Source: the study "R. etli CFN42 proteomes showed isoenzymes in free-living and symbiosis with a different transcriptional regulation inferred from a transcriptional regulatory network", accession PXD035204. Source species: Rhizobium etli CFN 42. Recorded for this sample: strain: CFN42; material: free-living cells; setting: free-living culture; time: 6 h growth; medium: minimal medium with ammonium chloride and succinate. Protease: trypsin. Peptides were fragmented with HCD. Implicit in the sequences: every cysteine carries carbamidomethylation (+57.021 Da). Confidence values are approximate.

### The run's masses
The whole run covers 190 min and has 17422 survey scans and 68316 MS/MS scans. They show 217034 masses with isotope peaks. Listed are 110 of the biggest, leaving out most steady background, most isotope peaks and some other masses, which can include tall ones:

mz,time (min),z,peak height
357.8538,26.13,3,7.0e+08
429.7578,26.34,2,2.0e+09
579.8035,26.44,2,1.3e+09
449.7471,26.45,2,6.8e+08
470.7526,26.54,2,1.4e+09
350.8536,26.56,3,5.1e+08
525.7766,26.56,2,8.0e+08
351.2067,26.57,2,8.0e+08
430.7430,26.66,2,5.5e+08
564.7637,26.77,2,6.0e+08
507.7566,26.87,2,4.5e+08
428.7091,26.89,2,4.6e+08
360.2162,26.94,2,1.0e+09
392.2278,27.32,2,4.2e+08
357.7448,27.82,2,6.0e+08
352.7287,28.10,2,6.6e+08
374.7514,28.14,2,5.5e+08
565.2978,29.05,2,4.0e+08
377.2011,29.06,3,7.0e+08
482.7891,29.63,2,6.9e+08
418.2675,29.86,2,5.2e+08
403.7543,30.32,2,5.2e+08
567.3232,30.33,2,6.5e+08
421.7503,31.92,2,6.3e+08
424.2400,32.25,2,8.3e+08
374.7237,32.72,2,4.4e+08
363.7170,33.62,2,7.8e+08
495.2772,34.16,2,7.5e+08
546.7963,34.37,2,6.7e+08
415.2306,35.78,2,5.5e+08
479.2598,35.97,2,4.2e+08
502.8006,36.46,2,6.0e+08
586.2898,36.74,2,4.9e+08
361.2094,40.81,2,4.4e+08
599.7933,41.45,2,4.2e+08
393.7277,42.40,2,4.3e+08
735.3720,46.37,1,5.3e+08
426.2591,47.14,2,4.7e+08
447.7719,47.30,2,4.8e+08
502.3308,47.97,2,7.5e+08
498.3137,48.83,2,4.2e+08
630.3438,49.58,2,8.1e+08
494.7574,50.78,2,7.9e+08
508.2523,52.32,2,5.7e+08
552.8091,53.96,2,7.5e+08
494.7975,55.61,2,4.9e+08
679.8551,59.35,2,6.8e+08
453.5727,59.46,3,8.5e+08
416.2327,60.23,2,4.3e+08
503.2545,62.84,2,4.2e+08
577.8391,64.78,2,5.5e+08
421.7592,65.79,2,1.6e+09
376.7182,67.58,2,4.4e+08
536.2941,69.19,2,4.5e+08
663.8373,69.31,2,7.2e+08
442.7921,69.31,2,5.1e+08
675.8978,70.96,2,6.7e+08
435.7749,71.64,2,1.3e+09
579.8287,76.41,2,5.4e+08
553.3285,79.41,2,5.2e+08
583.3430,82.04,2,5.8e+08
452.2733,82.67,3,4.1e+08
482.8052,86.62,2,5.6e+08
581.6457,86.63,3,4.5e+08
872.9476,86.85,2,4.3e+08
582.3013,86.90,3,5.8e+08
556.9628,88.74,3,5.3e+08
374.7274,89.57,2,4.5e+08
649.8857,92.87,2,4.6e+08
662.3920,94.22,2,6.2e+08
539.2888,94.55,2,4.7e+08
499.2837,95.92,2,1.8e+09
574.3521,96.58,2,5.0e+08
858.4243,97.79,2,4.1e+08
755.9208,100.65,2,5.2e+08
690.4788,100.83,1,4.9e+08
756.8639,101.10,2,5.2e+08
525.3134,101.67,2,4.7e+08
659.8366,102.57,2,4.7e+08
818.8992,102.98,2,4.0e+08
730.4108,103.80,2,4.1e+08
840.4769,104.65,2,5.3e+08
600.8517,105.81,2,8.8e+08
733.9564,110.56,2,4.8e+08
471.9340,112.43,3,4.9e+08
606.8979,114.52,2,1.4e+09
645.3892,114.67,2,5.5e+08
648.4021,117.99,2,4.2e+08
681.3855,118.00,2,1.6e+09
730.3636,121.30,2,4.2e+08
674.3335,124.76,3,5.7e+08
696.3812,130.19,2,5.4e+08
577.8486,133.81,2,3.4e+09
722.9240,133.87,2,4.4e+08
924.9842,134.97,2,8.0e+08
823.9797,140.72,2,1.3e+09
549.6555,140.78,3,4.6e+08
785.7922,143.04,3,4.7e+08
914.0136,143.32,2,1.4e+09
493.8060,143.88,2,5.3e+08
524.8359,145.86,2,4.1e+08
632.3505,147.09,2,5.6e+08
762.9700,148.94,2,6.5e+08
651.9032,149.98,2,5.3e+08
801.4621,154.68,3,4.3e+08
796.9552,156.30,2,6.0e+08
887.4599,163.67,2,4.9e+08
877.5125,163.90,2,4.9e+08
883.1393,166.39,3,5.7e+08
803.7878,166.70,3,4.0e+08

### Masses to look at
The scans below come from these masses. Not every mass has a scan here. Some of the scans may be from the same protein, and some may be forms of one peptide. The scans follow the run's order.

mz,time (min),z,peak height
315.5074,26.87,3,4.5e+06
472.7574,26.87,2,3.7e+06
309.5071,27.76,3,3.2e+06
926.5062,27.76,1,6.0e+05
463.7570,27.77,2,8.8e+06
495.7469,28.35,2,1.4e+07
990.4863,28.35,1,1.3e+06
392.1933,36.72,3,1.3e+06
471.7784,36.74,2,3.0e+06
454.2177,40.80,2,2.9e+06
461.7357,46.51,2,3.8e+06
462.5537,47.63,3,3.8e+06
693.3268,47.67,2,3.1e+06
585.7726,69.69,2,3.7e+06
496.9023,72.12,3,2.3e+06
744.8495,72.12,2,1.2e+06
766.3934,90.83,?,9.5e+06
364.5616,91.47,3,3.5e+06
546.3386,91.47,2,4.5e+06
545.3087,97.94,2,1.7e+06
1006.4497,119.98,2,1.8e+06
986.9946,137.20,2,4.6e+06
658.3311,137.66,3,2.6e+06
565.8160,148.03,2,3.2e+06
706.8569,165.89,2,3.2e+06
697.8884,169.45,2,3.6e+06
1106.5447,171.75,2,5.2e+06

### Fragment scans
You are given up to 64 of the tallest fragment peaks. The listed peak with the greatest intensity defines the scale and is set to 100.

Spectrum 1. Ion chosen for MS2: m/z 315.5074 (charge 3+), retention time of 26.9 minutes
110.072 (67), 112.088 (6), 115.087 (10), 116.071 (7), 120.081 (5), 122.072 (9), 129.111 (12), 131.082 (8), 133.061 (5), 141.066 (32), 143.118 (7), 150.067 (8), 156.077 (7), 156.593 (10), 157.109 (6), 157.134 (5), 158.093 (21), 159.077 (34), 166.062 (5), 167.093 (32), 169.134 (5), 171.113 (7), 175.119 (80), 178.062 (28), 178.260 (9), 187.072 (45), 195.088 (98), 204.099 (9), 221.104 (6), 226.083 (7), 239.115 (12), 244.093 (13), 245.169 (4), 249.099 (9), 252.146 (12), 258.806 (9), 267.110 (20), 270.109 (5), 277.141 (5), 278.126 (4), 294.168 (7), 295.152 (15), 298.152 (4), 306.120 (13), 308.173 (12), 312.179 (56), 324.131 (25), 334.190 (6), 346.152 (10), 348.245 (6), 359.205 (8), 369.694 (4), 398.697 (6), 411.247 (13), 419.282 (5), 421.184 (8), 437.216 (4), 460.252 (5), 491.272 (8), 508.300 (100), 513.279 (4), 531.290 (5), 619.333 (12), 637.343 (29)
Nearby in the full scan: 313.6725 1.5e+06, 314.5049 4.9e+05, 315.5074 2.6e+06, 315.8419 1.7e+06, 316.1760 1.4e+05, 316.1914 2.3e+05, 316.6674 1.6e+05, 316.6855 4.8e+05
Match: LGHEPVHR
Assignment confidence: confident
From: Release factor glutamine methyltransferase (hemK, Q2K3T2)
Assigned peaks: 110.072: immonium H | 112.088: immonium R-NH3 | 143.118: a2 | 156.593: y2(2+) | 157.109: y1-H2O | 158.093: y1-NH3 | 167.093: GH-CO internal | 171.113: b2 | 175.119: y1 | 195.088: GH internal | 239.115: HE-CO internal | 249.099: HE-H2O internal | 258.806: y6(3+) | 267.110: HE internal | 294.168: y2-H2O | 295.152: y2-NH3 | 306.120: GHE-H2O internal | 308.173: b3 | 312.179: y2 | 324.131: GHE internal | 334.190: PVH internal | 411.247: y3 | 421.184: GHEP internal | 437.216: b4 | 491.272: y4-NH3 | 508.300: y4 | 619.333: y5-H2O | 637.343: y5

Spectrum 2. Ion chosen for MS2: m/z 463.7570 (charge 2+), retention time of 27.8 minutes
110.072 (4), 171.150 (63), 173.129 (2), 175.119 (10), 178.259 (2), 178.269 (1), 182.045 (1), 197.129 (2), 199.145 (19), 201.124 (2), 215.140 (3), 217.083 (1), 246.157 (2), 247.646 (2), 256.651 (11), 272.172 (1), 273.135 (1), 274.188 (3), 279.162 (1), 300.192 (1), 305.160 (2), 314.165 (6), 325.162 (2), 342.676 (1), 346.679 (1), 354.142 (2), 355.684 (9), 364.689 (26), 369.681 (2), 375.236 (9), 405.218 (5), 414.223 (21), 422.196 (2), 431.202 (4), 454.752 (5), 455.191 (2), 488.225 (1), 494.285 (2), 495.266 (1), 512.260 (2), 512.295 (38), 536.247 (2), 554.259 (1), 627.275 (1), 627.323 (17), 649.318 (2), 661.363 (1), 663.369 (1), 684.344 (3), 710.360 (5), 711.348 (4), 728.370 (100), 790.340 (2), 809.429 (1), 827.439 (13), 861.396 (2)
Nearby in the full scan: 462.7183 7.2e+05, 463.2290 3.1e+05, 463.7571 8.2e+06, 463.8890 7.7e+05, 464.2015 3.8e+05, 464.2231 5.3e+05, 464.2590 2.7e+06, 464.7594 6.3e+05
Match: VVTDHTVR
Assignment confidence: confident
From: Transcription-repair-coupling factor (mfd, Q2K8F7)
Assigned peaks: 110.072: immonium H | 171.150: a2 | 173.129: VT-CO internal | 175.119: y1 | 199.145: b2 | 201.124: VT internal | 217.083: TD internal | 247.646: y4-H2O(2+) | 256.651: y4(2+) | 274.188: y2 | 300.192: b3 | 305.160: y5-H2O(2+) | 314.165: y5(2+) | 354.142: TDH internal | 355.684: y6-H2O(2+) | 364.689: y6(2+) | 375.236: y3 | 405.218: y7-H2O(2+) | 414.223: y7(2+) | 454.752: prec-H2O(2+) | 455.191: TDHT internal | 494.285: y4-H2O | 495.266: y4-NH3 | 512.295: y4 | 627.323: y5 | 710.360: y6-H2O | 711.348: y6-NH3 | 728.370: y6 | 809.429: y7-H2O | 827.439: y7

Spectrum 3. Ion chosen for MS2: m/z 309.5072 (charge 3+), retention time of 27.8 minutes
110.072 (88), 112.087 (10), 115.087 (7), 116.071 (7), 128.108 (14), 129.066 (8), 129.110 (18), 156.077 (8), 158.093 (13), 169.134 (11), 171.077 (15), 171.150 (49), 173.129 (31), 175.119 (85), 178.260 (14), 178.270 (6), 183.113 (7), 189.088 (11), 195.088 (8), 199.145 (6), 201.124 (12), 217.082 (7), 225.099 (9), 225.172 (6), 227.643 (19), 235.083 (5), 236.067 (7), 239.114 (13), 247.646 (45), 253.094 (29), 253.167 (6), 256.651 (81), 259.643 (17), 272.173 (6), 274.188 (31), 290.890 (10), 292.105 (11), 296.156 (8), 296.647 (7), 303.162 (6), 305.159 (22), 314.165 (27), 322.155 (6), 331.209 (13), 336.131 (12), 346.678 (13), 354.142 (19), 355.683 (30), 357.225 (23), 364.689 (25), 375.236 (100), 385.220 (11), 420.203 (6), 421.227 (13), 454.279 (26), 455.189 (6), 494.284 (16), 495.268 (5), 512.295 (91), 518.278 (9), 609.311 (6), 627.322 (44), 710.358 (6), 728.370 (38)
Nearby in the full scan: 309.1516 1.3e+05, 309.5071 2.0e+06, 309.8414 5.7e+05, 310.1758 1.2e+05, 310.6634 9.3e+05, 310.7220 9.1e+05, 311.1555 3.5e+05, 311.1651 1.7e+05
The same neutral mass as scan 2, at another charge and at about the same time. Shared peaks include scan 2's y2, y3, y4, y4(2+), y5, y5(2+), y6 and y6(2+).
Match: VVTDHTVR
Assignment confidence: confident
From: Transcription-repair-coupling factor (mfd, Q2K8F7)
Assigned peaks: 110.072: immonium H | 112.087: immonium R-NH3 | 158.093: y1-NH3 | 171.150: a2 | 173.129: VT-CO internal | 175.119: y1 | 183.113: VT-H2O internal | 189.088: TD-CO internal | 199.145: b2 | 201.124: VT internal | 217.082: TD internal | 225.099: DH-CO internal | 239.114: HT internal | 247.646: y4-H2O(2+) | 253.094: DH internal | 256.651: y4(2+) | 274.188: y2 | 305.159: y5-H2O(2+) | 314.165: y5(2+) | 336.131: TDH-H2O internal | 354.142: TDH internal | 355.683: y6-H2O(2+) | 357.225: y3-H2O | 364.689: y6(2+) | 375.236: y3 | 455.189: TDHT internal | 494.284: y4-H2O | 495.268: y4-NH3 | 512.295: y4 | 609.311: y5-H2O | 627.322: y5 | 710.358: y6-H2O | 728.370: y6

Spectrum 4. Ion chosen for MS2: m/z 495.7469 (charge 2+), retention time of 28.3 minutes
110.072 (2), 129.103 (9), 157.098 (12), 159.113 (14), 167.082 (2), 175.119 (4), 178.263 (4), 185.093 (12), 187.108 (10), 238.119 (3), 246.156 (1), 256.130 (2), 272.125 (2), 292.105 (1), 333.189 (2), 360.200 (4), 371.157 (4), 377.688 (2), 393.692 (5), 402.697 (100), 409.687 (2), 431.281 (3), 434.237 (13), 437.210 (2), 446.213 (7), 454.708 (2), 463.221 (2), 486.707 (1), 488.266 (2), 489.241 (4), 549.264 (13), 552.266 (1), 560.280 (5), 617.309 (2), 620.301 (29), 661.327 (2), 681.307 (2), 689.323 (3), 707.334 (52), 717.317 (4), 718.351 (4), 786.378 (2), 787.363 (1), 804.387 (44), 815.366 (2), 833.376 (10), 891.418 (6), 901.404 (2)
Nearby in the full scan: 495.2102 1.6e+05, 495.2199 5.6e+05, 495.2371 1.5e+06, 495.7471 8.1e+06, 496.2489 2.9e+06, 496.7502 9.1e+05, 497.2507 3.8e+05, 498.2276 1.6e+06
Match: VSPSADTSAR
Assignment confidence: confident
From: Transcription-repair-coupling factor (mfd, Q2K8F7)
Assigned peaks: 157.098: SP-CO internal | 159.113: a2 | 167.082: SP-H2O internal | 175.119: y1 | 185.093: SP internal | 187.108: b2 | 238.119: PSA-H2O internal | 246.156: y2 | 256.130: PSA internal | 272.125: SPS internal | 333.189: y3 | 371.157: PSAD internal | 393.692: y8-H2O(2+) | 402.697: y8(2+) | 434.237: y4 | 437.210: y9-H2O(2+) | 446.213: y9(2+) | 549.264: y5 | 620.301: y6 | 689.323: y7-H2O | 707.334: y7 | 786.378: y8-H2O | 787.363: y8-NH3 | 804.387: y8 | 891.418: y9

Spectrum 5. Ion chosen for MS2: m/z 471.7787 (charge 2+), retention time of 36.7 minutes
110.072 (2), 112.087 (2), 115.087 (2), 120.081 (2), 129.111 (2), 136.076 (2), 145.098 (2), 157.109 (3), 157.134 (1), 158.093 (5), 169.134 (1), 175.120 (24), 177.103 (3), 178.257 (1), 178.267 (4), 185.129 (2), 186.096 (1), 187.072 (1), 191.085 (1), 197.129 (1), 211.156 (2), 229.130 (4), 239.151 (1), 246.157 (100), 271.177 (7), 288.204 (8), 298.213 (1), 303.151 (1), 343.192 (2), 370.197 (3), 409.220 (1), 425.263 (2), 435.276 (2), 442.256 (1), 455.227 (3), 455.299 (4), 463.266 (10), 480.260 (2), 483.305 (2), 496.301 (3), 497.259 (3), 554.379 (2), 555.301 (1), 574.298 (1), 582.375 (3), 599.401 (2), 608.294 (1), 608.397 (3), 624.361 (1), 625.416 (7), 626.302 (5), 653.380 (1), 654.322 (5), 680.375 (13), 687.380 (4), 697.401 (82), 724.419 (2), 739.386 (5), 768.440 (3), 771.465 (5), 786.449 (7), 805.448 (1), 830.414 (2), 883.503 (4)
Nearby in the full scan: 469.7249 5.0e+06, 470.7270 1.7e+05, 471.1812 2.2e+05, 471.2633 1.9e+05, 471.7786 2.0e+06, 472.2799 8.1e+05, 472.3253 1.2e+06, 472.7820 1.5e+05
Match: RVINVDAR
Assignment confidence: confident
From: Transcription-repair-coupling factor (mfd, Q2K8F7)
Assigned peaks: 112.087: immonium R-NH3 | 157.109: y1-H2O | 158.093: y1-NH3 | 175.120: y1 | 187.072: DA internal | 229.130: y2-NH3 | 239.151: b2-NH3 | 246.157: y2 | 463.266: prec-NH3(2+) | 483.305: b4 | 554.379: a5 | 574.298: y5 | 582.375: b5 | 680.375: b6-NH3 | 687.380: y6 | 697.401: b6 | 768.440: b7 | 786.449: y7

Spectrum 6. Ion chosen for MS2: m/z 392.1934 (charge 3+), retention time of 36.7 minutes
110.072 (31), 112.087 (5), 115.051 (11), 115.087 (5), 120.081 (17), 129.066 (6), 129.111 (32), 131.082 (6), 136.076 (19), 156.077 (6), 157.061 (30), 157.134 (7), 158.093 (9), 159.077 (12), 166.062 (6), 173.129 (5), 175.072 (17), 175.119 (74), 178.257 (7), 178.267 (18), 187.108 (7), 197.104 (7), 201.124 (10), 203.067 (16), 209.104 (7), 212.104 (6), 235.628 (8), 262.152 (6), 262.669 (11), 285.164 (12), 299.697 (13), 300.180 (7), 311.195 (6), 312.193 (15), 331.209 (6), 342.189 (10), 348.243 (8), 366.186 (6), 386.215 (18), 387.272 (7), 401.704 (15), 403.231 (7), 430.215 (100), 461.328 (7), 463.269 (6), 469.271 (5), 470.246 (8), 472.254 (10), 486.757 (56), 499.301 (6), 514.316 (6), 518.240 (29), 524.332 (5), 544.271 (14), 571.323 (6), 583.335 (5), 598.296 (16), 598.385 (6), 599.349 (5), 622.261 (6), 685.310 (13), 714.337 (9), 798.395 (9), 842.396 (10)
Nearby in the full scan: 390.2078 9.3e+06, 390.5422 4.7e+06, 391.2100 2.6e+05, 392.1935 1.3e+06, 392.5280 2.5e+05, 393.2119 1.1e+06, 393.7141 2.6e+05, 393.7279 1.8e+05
Match: SDLGAGRPMDR
Assignment confidence: confident
From: Transcription-repair-coupling factor (mfd, Q2K8F7)
Assigned peaks: 112.087: immonium R-NH3 | 129.066: GA internal | 158.093: y1-NH3 | 175.072: a2 | 175.119: y1 | 203.067: b2 | 342.189: GAGR internal | 366.186: y6(2+) | 401.704: y7(2+) | 430.215: y8(2+) | 486.757: y9(2+) | 518.240: y4 | 544.271: y10(2+) | 714.337: y6-NH3 | 842.396: y8-NH3

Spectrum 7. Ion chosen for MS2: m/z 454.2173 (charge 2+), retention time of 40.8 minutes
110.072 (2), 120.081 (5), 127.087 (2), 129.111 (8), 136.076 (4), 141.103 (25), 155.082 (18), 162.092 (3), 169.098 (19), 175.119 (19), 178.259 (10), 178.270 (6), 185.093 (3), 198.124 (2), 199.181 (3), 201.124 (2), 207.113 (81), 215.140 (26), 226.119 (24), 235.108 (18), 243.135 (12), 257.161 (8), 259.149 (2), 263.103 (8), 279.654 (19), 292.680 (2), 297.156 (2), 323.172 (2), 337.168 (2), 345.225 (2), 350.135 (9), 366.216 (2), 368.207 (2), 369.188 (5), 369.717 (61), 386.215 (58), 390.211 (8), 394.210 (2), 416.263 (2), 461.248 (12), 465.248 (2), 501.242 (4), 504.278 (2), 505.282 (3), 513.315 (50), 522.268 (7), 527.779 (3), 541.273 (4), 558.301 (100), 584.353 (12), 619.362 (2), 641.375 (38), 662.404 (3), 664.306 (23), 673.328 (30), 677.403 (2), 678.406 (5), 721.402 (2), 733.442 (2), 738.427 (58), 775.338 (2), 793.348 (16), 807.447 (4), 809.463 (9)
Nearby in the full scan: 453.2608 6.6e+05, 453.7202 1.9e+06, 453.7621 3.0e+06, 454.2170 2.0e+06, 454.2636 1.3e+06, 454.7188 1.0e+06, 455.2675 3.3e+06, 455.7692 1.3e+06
Match: SFDPASQR
Assignment confidence: confident
From: Transcription-repair-coupling factor (mfd, Q2K8F7)
Assigned peaks: 120.081: immonium F | 175.119: y1 | 207.113: a2 | 235.108: b2 | 279.654: y5(2+) | 337.168: y6(2+) | 350.135: b3 | 390.211: y3 | 461.248: y4 | 541.273: y5-NH3 | 558.301: y5 | 673.328: y6

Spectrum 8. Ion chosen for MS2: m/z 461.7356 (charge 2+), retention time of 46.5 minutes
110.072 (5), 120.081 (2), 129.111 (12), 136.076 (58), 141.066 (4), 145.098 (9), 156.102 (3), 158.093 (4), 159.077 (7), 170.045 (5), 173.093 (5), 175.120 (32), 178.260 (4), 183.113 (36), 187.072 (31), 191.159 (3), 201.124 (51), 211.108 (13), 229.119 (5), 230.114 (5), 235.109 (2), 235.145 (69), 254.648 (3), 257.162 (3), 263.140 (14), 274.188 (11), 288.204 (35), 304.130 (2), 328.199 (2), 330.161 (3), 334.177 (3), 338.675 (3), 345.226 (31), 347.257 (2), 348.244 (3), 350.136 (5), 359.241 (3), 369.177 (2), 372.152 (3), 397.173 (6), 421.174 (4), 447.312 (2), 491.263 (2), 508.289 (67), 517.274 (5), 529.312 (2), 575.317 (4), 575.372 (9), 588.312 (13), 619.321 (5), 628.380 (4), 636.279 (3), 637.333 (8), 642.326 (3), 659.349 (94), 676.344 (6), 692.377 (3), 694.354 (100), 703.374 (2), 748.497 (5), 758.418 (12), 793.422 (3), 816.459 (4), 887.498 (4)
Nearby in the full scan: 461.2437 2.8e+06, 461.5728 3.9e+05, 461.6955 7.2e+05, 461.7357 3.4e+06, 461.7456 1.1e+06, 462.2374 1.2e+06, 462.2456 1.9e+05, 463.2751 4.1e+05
Match: EVGEYAVR
Assignment confidence: confident
From: Transcription-repair-coupling factor (mfd, Q2K8F7)
Assigned peaks: 136.076: immonium Y | 158.093: y1-NH3 | 159.077: GE-CO internal | 175.120: y1 | 187.072: GE internal | 201.124: a2 | 211.108: b2-H2O | 229.119: b2 | 235.109: YA internal | 254.648: y4(2+) | 257.162: y2-NH3 | 274.188: y2 | 328.199: y3-NH3 | 334.177: YAV internal | 338.675: y6-H2O(2+) | 345.226: y3 | 350.136: GEY internal | 397.173: b4-H2O | 421.174: GEYA internal | 491.263: y4-NH3 | 508.289: y4 | 619.321: y5-H2O | 637.333: y5 | 676.344: y6-H2O | 694.354: y6 | 793.422: y7

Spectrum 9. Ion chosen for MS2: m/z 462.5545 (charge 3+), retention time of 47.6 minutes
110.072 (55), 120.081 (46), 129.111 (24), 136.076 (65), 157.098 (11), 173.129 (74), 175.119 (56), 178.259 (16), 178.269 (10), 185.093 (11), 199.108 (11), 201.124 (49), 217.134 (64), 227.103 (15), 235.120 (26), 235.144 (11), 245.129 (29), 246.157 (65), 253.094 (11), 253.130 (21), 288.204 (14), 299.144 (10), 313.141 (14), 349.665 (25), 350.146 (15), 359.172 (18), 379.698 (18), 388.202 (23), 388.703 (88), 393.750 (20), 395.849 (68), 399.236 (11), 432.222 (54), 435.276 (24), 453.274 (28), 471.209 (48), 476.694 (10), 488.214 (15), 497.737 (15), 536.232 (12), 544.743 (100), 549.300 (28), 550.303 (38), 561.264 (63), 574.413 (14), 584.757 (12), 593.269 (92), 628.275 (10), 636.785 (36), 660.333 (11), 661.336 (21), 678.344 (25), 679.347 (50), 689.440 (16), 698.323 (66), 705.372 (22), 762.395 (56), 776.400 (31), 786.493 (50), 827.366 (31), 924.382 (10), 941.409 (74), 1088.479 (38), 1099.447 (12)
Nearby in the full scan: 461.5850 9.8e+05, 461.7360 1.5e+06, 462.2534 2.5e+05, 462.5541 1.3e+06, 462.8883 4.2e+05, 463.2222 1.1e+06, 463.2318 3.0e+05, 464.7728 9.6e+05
Match: ISPFNEHEGEAR
Assignment confidence: confident
From: Transcription-repair-coupling factor (mfd, Q2K8F7)
Assigned peaks: 110.072: immonium H | 120.081: immonium F | 157.098: SP-CO internal | 173.129: a2 | 175.119: y1 | 185.093: SP internal | 201.124: b2 | 217.134: PF-CO internal | 245.129: PF internal | 246.157: y2 | 349.665: y6(2+) | 359.172: PFN internal | 395.849: y10(3+) | 432.222: y4 | 471.209: y8(2+) | 488.214: PFNE internal | 536.232: y9-NH3(2+) | 544.743: y9(2+) | 561.264: y5 | 584.757: y10-NH3(2+) | 593.269: y10(2+) | 628.275: y11-NH3(2+) | 636.785: y11(2+) | 698.323: y6 | 827.366: y7 | 924.382: y8-NH3 | 941.409: y8 | 1088.479: y9

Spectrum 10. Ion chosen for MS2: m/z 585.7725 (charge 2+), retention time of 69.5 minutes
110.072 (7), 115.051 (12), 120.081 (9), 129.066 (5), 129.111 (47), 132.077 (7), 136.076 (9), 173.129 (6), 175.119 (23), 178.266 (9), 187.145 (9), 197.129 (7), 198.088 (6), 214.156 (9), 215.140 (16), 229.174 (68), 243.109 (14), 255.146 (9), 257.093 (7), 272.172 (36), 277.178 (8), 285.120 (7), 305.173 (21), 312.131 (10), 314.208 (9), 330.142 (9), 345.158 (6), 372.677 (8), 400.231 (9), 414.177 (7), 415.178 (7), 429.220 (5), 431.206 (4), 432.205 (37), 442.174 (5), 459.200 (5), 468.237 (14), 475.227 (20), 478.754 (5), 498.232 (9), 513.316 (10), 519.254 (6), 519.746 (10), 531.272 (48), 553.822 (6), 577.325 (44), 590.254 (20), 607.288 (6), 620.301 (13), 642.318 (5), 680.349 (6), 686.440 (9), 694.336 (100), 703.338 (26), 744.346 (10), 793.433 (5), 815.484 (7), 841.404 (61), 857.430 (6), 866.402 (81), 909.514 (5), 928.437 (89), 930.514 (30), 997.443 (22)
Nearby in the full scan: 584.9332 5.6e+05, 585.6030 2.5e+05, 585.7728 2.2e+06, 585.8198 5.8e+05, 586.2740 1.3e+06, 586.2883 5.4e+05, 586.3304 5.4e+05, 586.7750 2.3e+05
Match: GGQSFYVCPR
Assignment confidence: confident
From: Transcription-repair-coupling factor (mfd, Q2K8F7)
Assigned peaks: 115.051: b2 | 120.081: immonium F | 136.076: immonium Y | 175.119: y1 | 243.109: b3 | 255.146: y2-NH3 | 272.172: y2 | 312.131: b4-H2O | 330.142: b4 | 415.178: y3-NH3 | 432.205: y3 | 459.200: b5-H2O | 519.746: y8-H2O(2+) | 531.272: y4 | 694.336: y5 | 841.404: y6 | 928.437: y7

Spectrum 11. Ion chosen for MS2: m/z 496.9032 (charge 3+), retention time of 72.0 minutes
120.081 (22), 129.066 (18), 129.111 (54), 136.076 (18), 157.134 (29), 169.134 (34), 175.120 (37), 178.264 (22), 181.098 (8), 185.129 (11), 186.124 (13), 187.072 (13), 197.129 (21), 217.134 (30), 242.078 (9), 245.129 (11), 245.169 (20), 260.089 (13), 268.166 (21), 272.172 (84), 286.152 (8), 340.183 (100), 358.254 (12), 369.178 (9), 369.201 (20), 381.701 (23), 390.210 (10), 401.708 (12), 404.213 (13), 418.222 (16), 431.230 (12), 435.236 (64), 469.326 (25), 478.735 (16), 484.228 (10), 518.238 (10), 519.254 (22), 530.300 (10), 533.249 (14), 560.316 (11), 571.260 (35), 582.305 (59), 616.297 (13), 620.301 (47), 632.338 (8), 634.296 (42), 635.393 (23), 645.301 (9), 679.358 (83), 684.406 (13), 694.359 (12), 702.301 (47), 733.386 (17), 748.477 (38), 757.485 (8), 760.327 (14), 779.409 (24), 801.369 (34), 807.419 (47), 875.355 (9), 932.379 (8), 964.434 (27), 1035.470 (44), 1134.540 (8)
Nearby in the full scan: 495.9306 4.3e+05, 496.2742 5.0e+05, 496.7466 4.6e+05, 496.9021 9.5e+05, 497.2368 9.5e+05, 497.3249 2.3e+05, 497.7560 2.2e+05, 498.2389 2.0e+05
Match: AGEPVAYVMSDGHR
Assignment confidence: confident
From: Transcription-repair-coupling factor (mfd, Q2K8F7)
Assigned peaks: 129.066: b2 | 136.076: immonium Y | 175.120: y1 | 242.078: SDG-H2O internal | 260.089: SDG internal | 268.166: PVA internal | 369.201: y3 | 431.230: PVAY internal | 484.228: y4 | 518.238: y9(2+) | 530.300: PVAYV internal | 571.260: y5 | 616.297: y11(2+) | 702.301: y6 | 801.369: y7 | 964.434: y8 | 1035.470: y9 | 1134.540: y10

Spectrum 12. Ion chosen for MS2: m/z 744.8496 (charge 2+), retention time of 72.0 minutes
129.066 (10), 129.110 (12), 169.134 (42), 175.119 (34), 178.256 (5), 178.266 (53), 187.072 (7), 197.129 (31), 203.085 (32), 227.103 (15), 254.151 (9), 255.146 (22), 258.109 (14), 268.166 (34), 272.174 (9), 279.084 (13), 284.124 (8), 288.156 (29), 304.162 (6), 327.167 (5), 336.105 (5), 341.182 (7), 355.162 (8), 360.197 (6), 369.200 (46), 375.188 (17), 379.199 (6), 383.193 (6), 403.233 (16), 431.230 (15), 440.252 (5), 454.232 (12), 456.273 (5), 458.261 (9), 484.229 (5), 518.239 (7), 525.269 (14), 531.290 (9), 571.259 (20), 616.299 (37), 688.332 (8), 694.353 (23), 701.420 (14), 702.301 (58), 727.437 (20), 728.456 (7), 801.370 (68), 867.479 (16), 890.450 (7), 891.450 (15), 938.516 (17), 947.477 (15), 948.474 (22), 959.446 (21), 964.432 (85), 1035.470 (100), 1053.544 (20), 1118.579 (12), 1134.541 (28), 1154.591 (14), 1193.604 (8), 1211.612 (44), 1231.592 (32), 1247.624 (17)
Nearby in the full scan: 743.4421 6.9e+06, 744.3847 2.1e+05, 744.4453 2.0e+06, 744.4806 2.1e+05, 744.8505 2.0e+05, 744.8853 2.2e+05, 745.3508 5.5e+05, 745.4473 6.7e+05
Same neutral mass as scan 11, at another charge and at about the same time. Shared peaks include scan 11's y5, y6, y7, y8, y9, y9(2+), y10 and y11(2+).
Match: AGEPVAYVMSDGHR
Assignment confidence: confident
From: Transcription-repair-coupling factor (mfd, Q2K8F7)
Assigned peaks: 129.066: b2 | 169.134: PV-CO internal | 175.119: y1 | 187.072: GE internal | 197.129: PV internal | 227.103: EP internal | 258.109: b3 | 268.166: PVA internal | 284.124: GEP internal | 327.167: a4 | 355.162: b4 | 369.200: y3 | 383.193: GEPV internal | 431.230: PVAY internal | 454.232: b5 | 484.229: y4 | 518.239: y9(2+) | 525.269: b6 | 571.259: y5 | 616.299: y11(2+) | 688.332: b7 | 702.301: y6 | 801.370: y7 | 964.432: y8 | 1035.470: y9 | 1134.541: y10 | 1231.592: y11

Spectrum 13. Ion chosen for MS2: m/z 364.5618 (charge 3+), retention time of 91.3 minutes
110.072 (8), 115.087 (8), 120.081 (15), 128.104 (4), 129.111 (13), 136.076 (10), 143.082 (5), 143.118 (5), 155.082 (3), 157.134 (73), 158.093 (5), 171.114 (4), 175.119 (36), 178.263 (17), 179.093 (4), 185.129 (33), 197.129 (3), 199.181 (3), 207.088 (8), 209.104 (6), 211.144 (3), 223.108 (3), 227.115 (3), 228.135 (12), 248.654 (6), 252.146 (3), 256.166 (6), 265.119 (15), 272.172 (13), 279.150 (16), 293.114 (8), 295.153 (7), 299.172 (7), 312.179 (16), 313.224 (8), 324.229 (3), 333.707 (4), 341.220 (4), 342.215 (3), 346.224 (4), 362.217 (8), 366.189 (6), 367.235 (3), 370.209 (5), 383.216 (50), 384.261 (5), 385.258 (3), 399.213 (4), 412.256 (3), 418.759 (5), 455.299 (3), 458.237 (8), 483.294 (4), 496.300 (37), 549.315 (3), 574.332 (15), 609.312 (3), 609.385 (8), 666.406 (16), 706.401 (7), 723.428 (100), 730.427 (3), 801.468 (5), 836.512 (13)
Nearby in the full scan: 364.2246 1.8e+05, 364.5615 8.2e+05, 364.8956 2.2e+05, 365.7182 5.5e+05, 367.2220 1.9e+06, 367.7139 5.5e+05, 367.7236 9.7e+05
Match: LAALGGLIAHR
Assignment confidence: confident
From: Transcription-repair-coupling factor (mfd, Q2K8F7)
Assigned peaks: 110.072: immonium H | 115.087: AA-CO internal | 143.082: AA internal | 143.118: LG-CO internal | 157.134: a2 | 158.093: y1-NH3 | 171.114: LG internal | 175.119: y1 | 185.129: b2 | 209.104: AH internal | 228.135: LGG internal | 248.654: y4(2+) | 256.166: b3 | 295.153: y2-NH3 | 299.172: ALGG internal | 312.179: y2 | 333.707: y6(2+) | 341.220: LGGL internal | 362.217: y7(2+) | 366.189: y3-NH3 | 383.216: y3 | 418.759: y8(2+) | 455.299: a6 | 483.294: b6 | 496.300: y4 | 609.385: y5 | 666.406: y6 | 706.401: y7-NH3 | 723.428: y7 | 836.512: y8

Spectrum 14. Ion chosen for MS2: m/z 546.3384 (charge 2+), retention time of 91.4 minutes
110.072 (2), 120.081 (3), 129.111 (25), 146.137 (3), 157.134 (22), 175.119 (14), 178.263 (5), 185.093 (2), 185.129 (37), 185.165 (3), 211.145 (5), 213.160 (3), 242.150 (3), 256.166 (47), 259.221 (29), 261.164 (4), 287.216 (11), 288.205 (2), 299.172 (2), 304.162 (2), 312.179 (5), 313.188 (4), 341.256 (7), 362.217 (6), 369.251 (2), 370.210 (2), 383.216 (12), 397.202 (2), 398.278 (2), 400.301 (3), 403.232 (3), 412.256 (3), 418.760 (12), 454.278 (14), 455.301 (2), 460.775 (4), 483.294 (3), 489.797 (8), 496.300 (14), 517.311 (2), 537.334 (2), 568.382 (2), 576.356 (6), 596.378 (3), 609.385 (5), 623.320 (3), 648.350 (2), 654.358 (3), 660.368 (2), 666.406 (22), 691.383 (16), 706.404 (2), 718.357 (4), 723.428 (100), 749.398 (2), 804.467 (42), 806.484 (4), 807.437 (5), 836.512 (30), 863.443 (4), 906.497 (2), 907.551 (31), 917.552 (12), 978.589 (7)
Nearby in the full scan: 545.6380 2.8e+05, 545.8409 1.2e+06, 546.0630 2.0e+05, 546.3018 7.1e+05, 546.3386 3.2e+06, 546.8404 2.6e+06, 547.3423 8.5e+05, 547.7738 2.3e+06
Same neutral mass as scan 13, in a different charge state and at about the same time. Shared peaks include scan 13's y3, y4, y5, y6, y7, y7(2+), y8 and y8(2+).
Match: LAALGGLIAHR
Assignment confidence: confident
From: Transcription-repair-coupling factor (mfd, Q2K8F7)
Assigned peaks: 110.072: immonium H | 157.134: a2 | 175.119: y1 | 185.129: b2 | 242.150: ALG internal | 256.166: b3 | 299.172: ALGG internal | 312.179: y2 | 313.188: AALG internal | 341.256: a4 | 362.217: y7(2+) | 369.251: b4 | 383.216: y3 | 418.760: y8(2+) | 454.278: y9(2+) | 455.301: a6 | 483.294: b6 | 489.797: y10(2+) | 496.300: y4 | 537.334: prec-H2O(2+) | 568.382: a7 | 596.378: b7 | 609.385: y5 | 666.406: y6 | 706.404: y7-NH3 | 723.428: y7 | 836.512: y8 | 907.551: y9 | 917.552: b10 | 978.589: y10

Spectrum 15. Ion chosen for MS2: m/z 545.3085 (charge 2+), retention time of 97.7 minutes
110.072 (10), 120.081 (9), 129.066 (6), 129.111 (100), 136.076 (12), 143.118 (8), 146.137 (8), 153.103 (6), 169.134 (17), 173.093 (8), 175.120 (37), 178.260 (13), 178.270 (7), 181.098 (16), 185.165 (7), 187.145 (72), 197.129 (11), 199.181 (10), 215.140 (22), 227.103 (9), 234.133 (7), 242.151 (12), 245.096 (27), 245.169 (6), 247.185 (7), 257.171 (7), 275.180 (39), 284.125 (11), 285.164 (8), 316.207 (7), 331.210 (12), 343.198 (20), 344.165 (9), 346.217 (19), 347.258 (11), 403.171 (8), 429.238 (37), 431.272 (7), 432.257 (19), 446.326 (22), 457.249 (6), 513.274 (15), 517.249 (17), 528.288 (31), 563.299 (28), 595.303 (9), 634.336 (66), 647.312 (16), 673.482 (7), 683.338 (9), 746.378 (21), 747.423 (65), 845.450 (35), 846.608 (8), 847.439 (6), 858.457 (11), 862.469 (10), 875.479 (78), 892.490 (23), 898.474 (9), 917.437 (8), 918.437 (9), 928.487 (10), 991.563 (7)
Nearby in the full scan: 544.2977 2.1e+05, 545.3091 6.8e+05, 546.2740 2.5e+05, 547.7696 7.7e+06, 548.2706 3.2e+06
Match: TLQLAMTGVR
Assignment confidence: confident
From: Transcription-repair-coupling factor (mfd, Q2K8F7)
Assigned peaks: 175.120: y1 | 187.145: a2 | 197.129: b2-H2O | 215.140: b2 | 242.151: LQ internal | 331.210: y3 | 343.198: b3 | 429.238: y8-H2O(2+) | 432.257: y4 | 563.299: y5 | 634.336: y6 | 747.423: y7 | 858.457: y8-NH3 | 875.479: y8 | 898.474: b9-NH3

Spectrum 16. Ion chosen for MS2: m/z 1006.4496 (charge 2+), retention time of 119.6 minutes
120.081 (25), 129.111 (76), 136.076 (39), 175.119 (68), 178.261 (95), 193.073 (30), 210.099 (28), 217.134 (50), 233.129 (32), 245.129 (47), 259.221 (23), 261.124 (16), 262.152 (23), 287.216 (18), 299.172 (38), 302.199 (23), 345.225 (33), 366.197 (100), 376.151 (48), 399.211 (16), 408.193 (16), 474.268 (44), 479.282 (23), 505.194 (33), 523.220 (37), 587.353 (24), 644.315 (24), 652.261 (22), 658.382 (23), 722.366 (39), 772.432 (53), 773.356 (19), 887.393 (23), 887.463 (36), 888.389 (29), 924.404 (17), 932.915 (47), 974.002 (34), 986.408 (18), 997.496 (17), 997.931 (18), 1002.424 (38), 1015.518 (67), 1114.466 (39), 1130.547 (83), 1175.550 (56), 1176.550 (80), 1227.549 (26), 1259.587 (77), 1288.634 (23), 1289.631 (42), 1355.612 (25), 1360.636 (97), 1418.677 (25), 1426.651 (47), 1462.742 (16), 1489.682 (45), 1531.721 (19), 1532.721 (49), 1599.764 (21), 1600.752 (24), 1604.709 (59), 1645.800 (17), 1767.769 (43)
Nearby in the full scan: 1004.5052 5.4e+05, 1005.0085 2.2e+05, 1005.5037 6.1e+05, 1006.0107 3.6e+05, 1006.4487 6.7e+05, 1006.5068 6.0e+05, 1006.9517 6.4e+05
Match: FPYDETEDQDNAIEAVR
Assignment confidence: confident
From: Transcription-repair-coupling factor (mfd, Q2K8F7)
Assigned peaks: 120.081: immonium F | 136.076: immonium Y | 175.119: y1 | 217.134: a2 | 233.129: PY-CO internal | 245.129: b2 | 261.124: PY internal | 299.172: NAI internal | 345.225: y3 | 376.151: PYD internal | 408.193: b3 | 474.268: y4 | 505.194: PYDE internal | 523.220: b4 | 587.353: y5 | 652.261: b5 | 772.432: y7 | 887.463: y8 | 924.404: y16-NH3(2+) | 932.915: y16(2+) | 997.931: prec-NH3(2+) | 1015.518: y9 | 1130.547: y10 | 1259.587: y11 | 1360.636: y12 | 1489.682: y13 | 1604.709: y14 | 1767.769: y15

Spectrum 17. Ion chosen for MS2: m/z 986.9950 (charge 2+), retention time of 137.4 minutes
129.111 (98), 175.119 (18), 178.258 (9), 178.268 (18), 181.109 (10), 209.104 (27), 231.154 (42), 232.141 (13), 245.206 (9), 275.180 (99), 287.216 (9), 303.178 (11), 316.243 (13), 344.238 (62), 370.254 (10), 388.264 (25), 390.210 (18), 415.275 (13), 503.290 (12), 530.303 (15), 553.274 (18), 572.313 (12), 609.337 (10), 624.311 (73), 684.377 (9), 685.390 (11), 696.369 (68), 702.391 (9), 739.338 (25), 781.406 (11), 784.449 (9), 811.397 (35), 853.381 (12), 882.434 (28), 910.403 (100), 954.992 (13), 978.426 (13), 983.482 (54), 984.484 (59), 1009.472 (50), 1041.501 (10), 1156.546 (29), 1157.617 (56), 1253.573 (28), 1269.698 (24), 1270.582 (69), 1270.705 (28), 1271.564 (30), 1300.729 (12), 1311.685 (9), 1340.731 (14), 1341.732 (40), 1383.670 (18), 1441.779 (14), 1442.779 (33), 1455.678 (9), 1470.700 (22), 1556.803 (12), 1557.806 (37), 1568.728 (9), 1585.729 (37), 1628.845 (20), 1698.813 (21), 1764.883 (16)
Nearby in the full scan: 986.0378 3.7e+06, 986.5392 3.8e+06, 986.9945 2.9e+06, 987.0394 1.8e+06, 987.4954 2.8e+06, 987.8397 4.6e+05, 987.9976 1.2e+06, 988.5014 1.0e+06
Match: HAPVLTTPDGLYDEFAAR
Assignment confidence: probable
From: Transcription-repair-coupling factor (mfd, Q2K8F7)
Assigned peaks: 175.119: y1 | 181.109: a2 | 209.104: b2 | 702.391: b7-H2O | 853.381: y7-H2O | 984.484: y8 | 1041.501: y9 | 1253.573: y11 | 1455.678: y13 | 1764.883: y16

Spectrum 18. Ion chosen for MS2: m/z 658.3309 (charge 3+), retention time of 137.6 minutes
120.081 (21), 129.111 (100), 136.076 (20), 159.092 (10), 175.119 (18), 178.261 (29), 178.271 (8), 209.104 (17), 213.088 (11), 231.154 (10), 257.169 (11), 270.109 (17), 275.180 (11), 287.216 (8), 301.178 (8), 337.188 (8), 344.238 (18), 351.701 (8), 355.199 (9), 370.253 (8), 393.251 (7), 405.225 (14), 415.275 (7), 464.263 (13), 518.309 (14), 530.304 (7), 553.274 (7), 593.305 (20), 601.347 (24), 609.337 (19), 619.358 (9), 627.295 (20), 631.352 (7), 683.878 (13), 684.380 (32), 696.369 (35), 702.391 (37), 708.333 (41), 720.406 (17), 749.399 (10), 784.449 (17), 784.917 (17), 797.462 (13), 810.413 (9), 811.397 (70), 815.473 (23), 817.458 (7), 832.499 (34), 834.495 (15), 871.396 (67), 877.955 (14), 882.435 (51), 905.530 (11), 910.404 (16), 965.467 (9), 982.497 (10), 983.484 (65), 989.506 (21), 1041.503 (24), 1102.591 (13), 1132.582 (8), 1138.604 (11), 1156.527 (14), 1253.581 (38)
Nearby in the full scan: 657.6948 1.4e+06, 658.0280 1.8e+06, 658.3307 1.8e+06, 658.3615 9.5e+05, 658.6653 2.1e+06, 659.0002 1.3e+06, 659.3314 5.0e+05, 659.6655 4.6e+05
The same neutral mass as scan 17, in a different charge state and at about the same time. The peaks in common include that scan's b2, y1, y9 and y11.
Match: HAPVLTTPDGLYDEFAAR
Assignment confidence: confident
From: Transcription-repair-coupling factor (mfd, Q2K8F7)
Assigned peaks: 120.081: immonium F | 136.076: immonium Y | 175.119: y1 | 209.104: b2 | 270.109: PDG internal | 301.178: b6-H2O(2+) | 351.701: b7-H2O(2+) | 405.225: b4 | 464.263: y4 | 518.309: b5 | 593.305: y5 | 601.347: b6-H2O | 619.358: b6 | 627.295: y11(2+) | 702.391: b7-H2O | 708.333: y6 | 720.406: b7 | 817.458: b8 | 871.396: y7 | 989.506: b10 | 1041.503: y9 | 1102.591: b11 | 1156.527: y10 | 1253.581: y11

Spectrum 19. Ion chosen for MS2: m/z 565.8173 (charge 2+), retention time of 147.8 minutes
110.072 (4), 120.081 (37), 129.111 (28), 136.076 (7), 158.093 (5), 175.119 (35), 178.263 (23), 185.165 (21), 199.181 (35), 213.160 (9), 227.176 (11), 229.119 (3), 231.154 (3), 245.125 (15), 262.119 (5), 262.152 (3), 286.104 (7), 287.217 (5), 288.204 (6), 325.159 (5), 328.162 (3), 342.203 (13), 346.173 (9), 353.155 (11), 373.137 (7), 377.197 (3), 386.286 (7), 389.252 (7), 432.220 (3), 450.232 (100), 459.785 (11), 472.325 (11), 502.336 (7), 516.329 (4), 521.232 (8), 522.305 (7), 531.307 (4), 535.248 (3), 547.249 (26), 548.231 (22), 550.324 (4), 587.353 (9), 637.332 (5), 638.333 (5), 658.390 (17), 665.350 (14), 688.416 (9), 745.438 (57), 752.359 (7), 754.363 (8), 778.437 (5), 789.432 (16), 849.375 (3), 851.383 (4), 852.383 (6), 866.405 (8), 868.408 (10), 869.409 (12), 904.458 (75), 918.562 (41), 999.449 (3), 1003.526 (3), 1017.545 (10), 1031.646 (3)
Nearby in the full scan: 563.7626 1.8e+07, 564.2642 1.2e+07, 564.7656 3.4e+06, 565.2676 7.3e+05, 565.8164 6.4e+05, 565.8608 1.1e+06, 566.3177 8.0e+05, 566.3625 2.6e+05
Match: LLDMADALIR
Assignment confidence: confident
From: Transcription-repair-coupling factor (mfd, Q2K8F7)
Assigned peaks: 158.093: y1-NH3 | 175.119: y1 | 199.181: a2 | 227.176: b2 | 288.204: y2 | 342.203: b3 | 472.325: y4 | 587.353: y5 | 658.390: y6 | 789.432: y7 | 904.458: y8 | 1017.545: y9

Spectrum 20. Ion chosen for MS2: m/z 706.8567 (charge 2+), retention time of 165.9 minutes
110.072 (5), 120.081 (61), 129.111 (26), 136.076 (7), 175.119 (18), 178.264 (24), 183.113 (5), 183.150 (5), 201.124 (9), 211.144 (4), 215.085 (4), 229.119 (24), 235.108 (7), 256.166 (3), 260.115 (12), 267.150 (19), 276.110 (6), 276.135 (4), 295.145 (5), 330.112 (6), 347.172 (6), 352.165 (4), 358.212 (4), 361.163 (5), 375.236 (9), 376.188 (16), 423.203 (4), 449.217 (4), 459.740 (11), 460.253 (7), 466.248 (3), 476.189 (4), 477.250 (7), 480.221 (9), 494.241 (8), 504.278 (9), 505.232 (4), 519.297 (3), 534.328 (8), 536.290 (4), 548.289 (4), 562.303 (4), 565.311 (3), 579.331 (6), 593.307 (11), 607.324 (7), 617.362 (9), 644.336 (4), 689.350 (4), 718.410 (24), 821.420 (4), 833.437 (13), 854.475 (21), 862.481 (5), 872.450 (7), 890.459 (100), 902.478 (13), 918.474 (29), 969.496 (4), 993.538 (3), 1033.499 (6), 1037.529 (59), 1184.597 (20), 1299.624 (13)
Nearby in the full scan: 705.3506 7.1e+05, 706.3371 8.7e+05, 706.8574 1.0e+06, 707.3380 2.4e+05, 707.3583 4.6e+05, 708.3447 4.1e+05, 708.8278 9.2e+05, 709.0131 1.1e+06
Match: LDFFGDTLESIR
Assignment confidence: confident
From: Transcription-repair-coupling factor (mfd, Q2K8F7)
Assigned peaks: 120.081: immonium F | 175.119: y1 | 201.124: a2 | 229.119: b2 | 267.150: FF-CO internal | 295.145: FF internal | 352.165: FFG internal | 358.212: y3-NH3 | 375.236: y3 | 376.188: b3 | 504.278: y4 | 617.362: y5 | 718.410: y6 | 833.437: y7 | 872.450: y8-H2O | 890.459: y8 | 1037.529: y9 | 1184.597: y10 | 1299.624: y11

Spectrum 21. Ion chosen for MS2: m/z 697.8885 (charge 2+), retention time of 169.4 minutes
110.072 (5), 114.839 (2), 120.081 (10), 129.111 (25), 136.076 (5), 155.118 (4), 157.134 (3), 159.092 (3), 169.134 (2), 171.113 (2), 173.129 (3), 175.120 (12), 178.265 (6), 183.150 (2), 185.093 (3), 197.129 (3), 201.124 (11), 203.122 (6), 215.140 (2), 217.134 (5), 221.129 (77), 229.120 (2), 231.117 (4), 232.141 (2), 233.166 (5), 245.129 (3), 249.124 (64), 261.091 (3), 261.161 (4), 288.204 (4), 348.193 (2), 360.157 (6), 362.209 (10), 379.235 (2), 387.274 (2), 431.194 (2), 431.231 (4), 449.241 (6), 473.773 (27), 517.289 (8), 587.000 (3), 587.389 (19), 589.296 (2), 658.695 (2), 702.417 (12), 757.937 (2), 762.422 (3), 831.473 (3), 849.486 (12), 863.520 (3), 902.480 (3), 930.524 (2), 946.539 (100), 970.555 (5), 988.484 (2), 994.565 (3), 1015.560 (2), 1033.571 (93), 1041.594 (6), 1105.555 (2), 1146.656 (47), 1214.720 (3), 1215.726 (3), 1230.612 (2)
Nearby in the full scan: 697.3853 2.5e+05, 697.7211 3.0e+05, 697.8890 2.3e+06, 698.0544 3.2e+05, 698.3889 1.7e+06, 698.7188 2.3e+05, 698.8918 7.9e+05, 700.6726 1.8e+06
Match: TFISPFDSLVIR
Assignment confidence: confident
From: Transcription-repair-coupling factor (mfd, Q2K8F7)
Assigned peaks: 120.081: immonium F | 173.129: IS-CO internal | 175.120: y1 | 185.093: SP internal | 201.124: IS internal | 217.134: PF-CO internal | 221.129: a2 | 231.117: b2-H2O | 233.166: FI-CO internal | 245.129: PF internal | 249.124: b2 | 261.161: FI internal | 288.204: y2 | 348.193: FIS internal | 360.157: PFD internal | 362.209: b3 | 387.274: y3 | 431.231: b4-H2O | 449.241: b4 | 473.773: y8(2+) | 517.289: y9(2+) | 587.389: y5 | 702.417: y6 | 831.473: y7-H2O | 849.486: y7 | 946.539: y8 | 1015.560: y9-H2O | 1033.571: y9 | 1146.656: y10

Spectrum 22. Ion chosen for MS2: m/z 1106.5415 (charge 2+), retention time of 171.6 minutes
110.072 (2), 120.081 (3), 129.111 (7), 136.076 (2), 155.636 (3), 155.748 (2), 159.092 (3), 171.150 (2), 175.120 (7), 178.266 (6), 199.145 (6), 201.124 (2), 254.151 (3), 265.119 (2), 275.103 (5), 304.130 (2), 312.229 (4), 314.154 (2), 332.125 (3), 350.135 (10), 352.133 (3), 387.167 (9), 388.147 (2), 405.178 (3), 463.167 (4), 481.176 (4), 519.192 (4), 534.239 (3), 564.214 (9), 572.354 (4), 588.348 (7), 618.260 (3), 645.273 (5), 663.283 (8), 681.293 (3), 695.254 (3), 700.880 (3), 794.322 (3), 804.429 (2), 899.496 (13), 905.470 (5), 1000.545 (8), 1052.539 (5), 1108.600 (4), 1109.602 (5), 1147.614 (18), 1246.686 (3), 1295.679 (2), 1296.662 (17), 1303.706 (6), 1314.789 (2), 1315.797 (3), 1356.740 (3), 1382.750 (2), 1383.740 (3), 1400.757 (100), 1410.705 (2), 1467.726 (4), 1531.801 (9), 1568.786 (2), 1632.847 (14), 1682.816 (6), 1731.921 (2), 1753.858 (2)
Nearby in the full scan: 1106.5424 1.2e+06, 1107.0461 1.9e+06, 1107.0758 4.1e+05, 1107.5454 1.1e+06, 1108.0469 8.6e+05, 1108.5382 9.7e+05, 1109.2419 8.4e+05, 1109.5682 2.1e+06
Match: EYGMVTMPGVFTPTEALAAAR
Assignment confidence: confident
From: 4-hydroxy-2-oxoglutarate aldolase/2-dehydro-3-deoxyphosphogluconate aldolase protein (kdgA, Q2KBX2)
Assigned peaks: 120.081: immonium F | 136.076: immonium Y | 175.120: y1 | 201.124: VT internal | 254.151: PGV internal | 265.119: a2 | 275.103: b2-H2O | 332.125: b3-H2O | 350.135: b3 | 352.133: YGM internal | 463.167: b4-H2O | 481.176: b4 | 572.354: y6 | 663.283: b6-H2O | 681.293: b6 | 700.880: y14(2+) | 794.322: b7-H2O | 899.496: y9 | 1000.545: y10 | 1147.614: y11 | 1246.686: y12 | 1303.706: y13 | 1382.750: y14-H2O | 1383.740: y14-NH3 | 1400.757: y14 | 1531.801: y15 | 1632.847: y16 | 1731.921: y17
Probable second peptide in the scan: VVIFAGGTGNPFFTTDSAAALR, charge 2, m/z 1106.57; its peaks: 199.145: b2 | 312.229: b3 | 588.348: y6 | 804.429: y8 | 905.470: y9 | 1052.539: y10 | 1296.662: y12 | 1410.705: y13 | 1467.726: y14 | 1682.816: y17 | 1753.858: y18

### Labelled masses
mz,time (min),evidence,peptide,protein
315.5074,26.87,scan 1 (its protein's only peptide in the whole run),LGHEPVHR,hemK (rests on one peptide)
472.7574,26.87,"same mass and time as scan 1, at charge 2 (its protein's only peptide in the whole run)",LGHEPVHR,hemK (rests on one peptide)
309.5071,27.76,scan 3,VVTDHTVR,mfd
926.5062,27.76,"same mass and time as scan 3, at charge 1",VVTDHTVR,mfd
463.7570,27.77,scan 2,VVTDHTVR,mfd
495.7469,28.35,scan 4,VSPSADTSAR,mfd
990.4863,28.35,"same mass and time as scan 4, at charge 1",VSPSADTSAR,mfd
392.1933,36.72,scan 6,SDLGAGRPMDR,mfd
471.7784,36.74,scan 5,RVINVDAR,mfd
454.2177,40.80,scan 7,SFDPASQR,mfd
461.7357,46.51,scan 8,EVGEYAVR,mfd
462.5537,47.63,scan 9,ISPFNEHEGEAR,mfd
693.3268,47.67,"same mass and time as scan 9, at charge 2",ISPFNEHEGEAR,mfd
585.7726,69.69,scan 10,GGQSFYVCPR,mfd
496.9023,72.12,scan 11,AGEPVAYVMSDGHR,mfd
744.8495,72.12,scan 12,AGEPVAYVMSDGHR,mfd
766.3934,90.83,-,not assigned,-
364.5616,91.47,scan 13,LAALGGLIAHR,mfd
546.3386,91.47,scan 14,LAALGGLIAHR,mfd
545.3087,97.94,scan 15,TLQLAMTGVR,mfd
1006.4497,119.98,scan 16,FPYDETEDQDNAIEAVR,mfd
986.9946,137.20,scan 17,HAPVLTTPDGLYDEFAAR,mfd
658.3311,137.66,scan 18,HAPVLTTPDGLYDEFAAR,mfd
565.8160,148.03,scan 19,LLDMADALIR,mfd
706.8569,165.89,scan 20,LDFFGDTLESIR,mfd
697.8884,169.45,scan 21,TFISPFDSLVIR,mfd
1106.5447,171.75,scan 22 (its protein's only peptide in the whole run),EYGMVTMPGVFTPTEALAAAR,kdgA (rests on one peptide)

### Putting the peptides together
- Scans 2, 3, 4, 5, 6, 7, 8, 9, 10, 11, 12, 13, 14, 15, 16, 17, 18, 19, 20 and 21: 16 peptides of Transcription-repair-coupling factor (mfd, Q2K8F7). These scans cover residues 37-50, 81-90, 92-102, 162-169, 186-205, 284-291, 352-371, 584-593, 602-647, 785-794, 811-822 and 832-841 of its 1167 residues.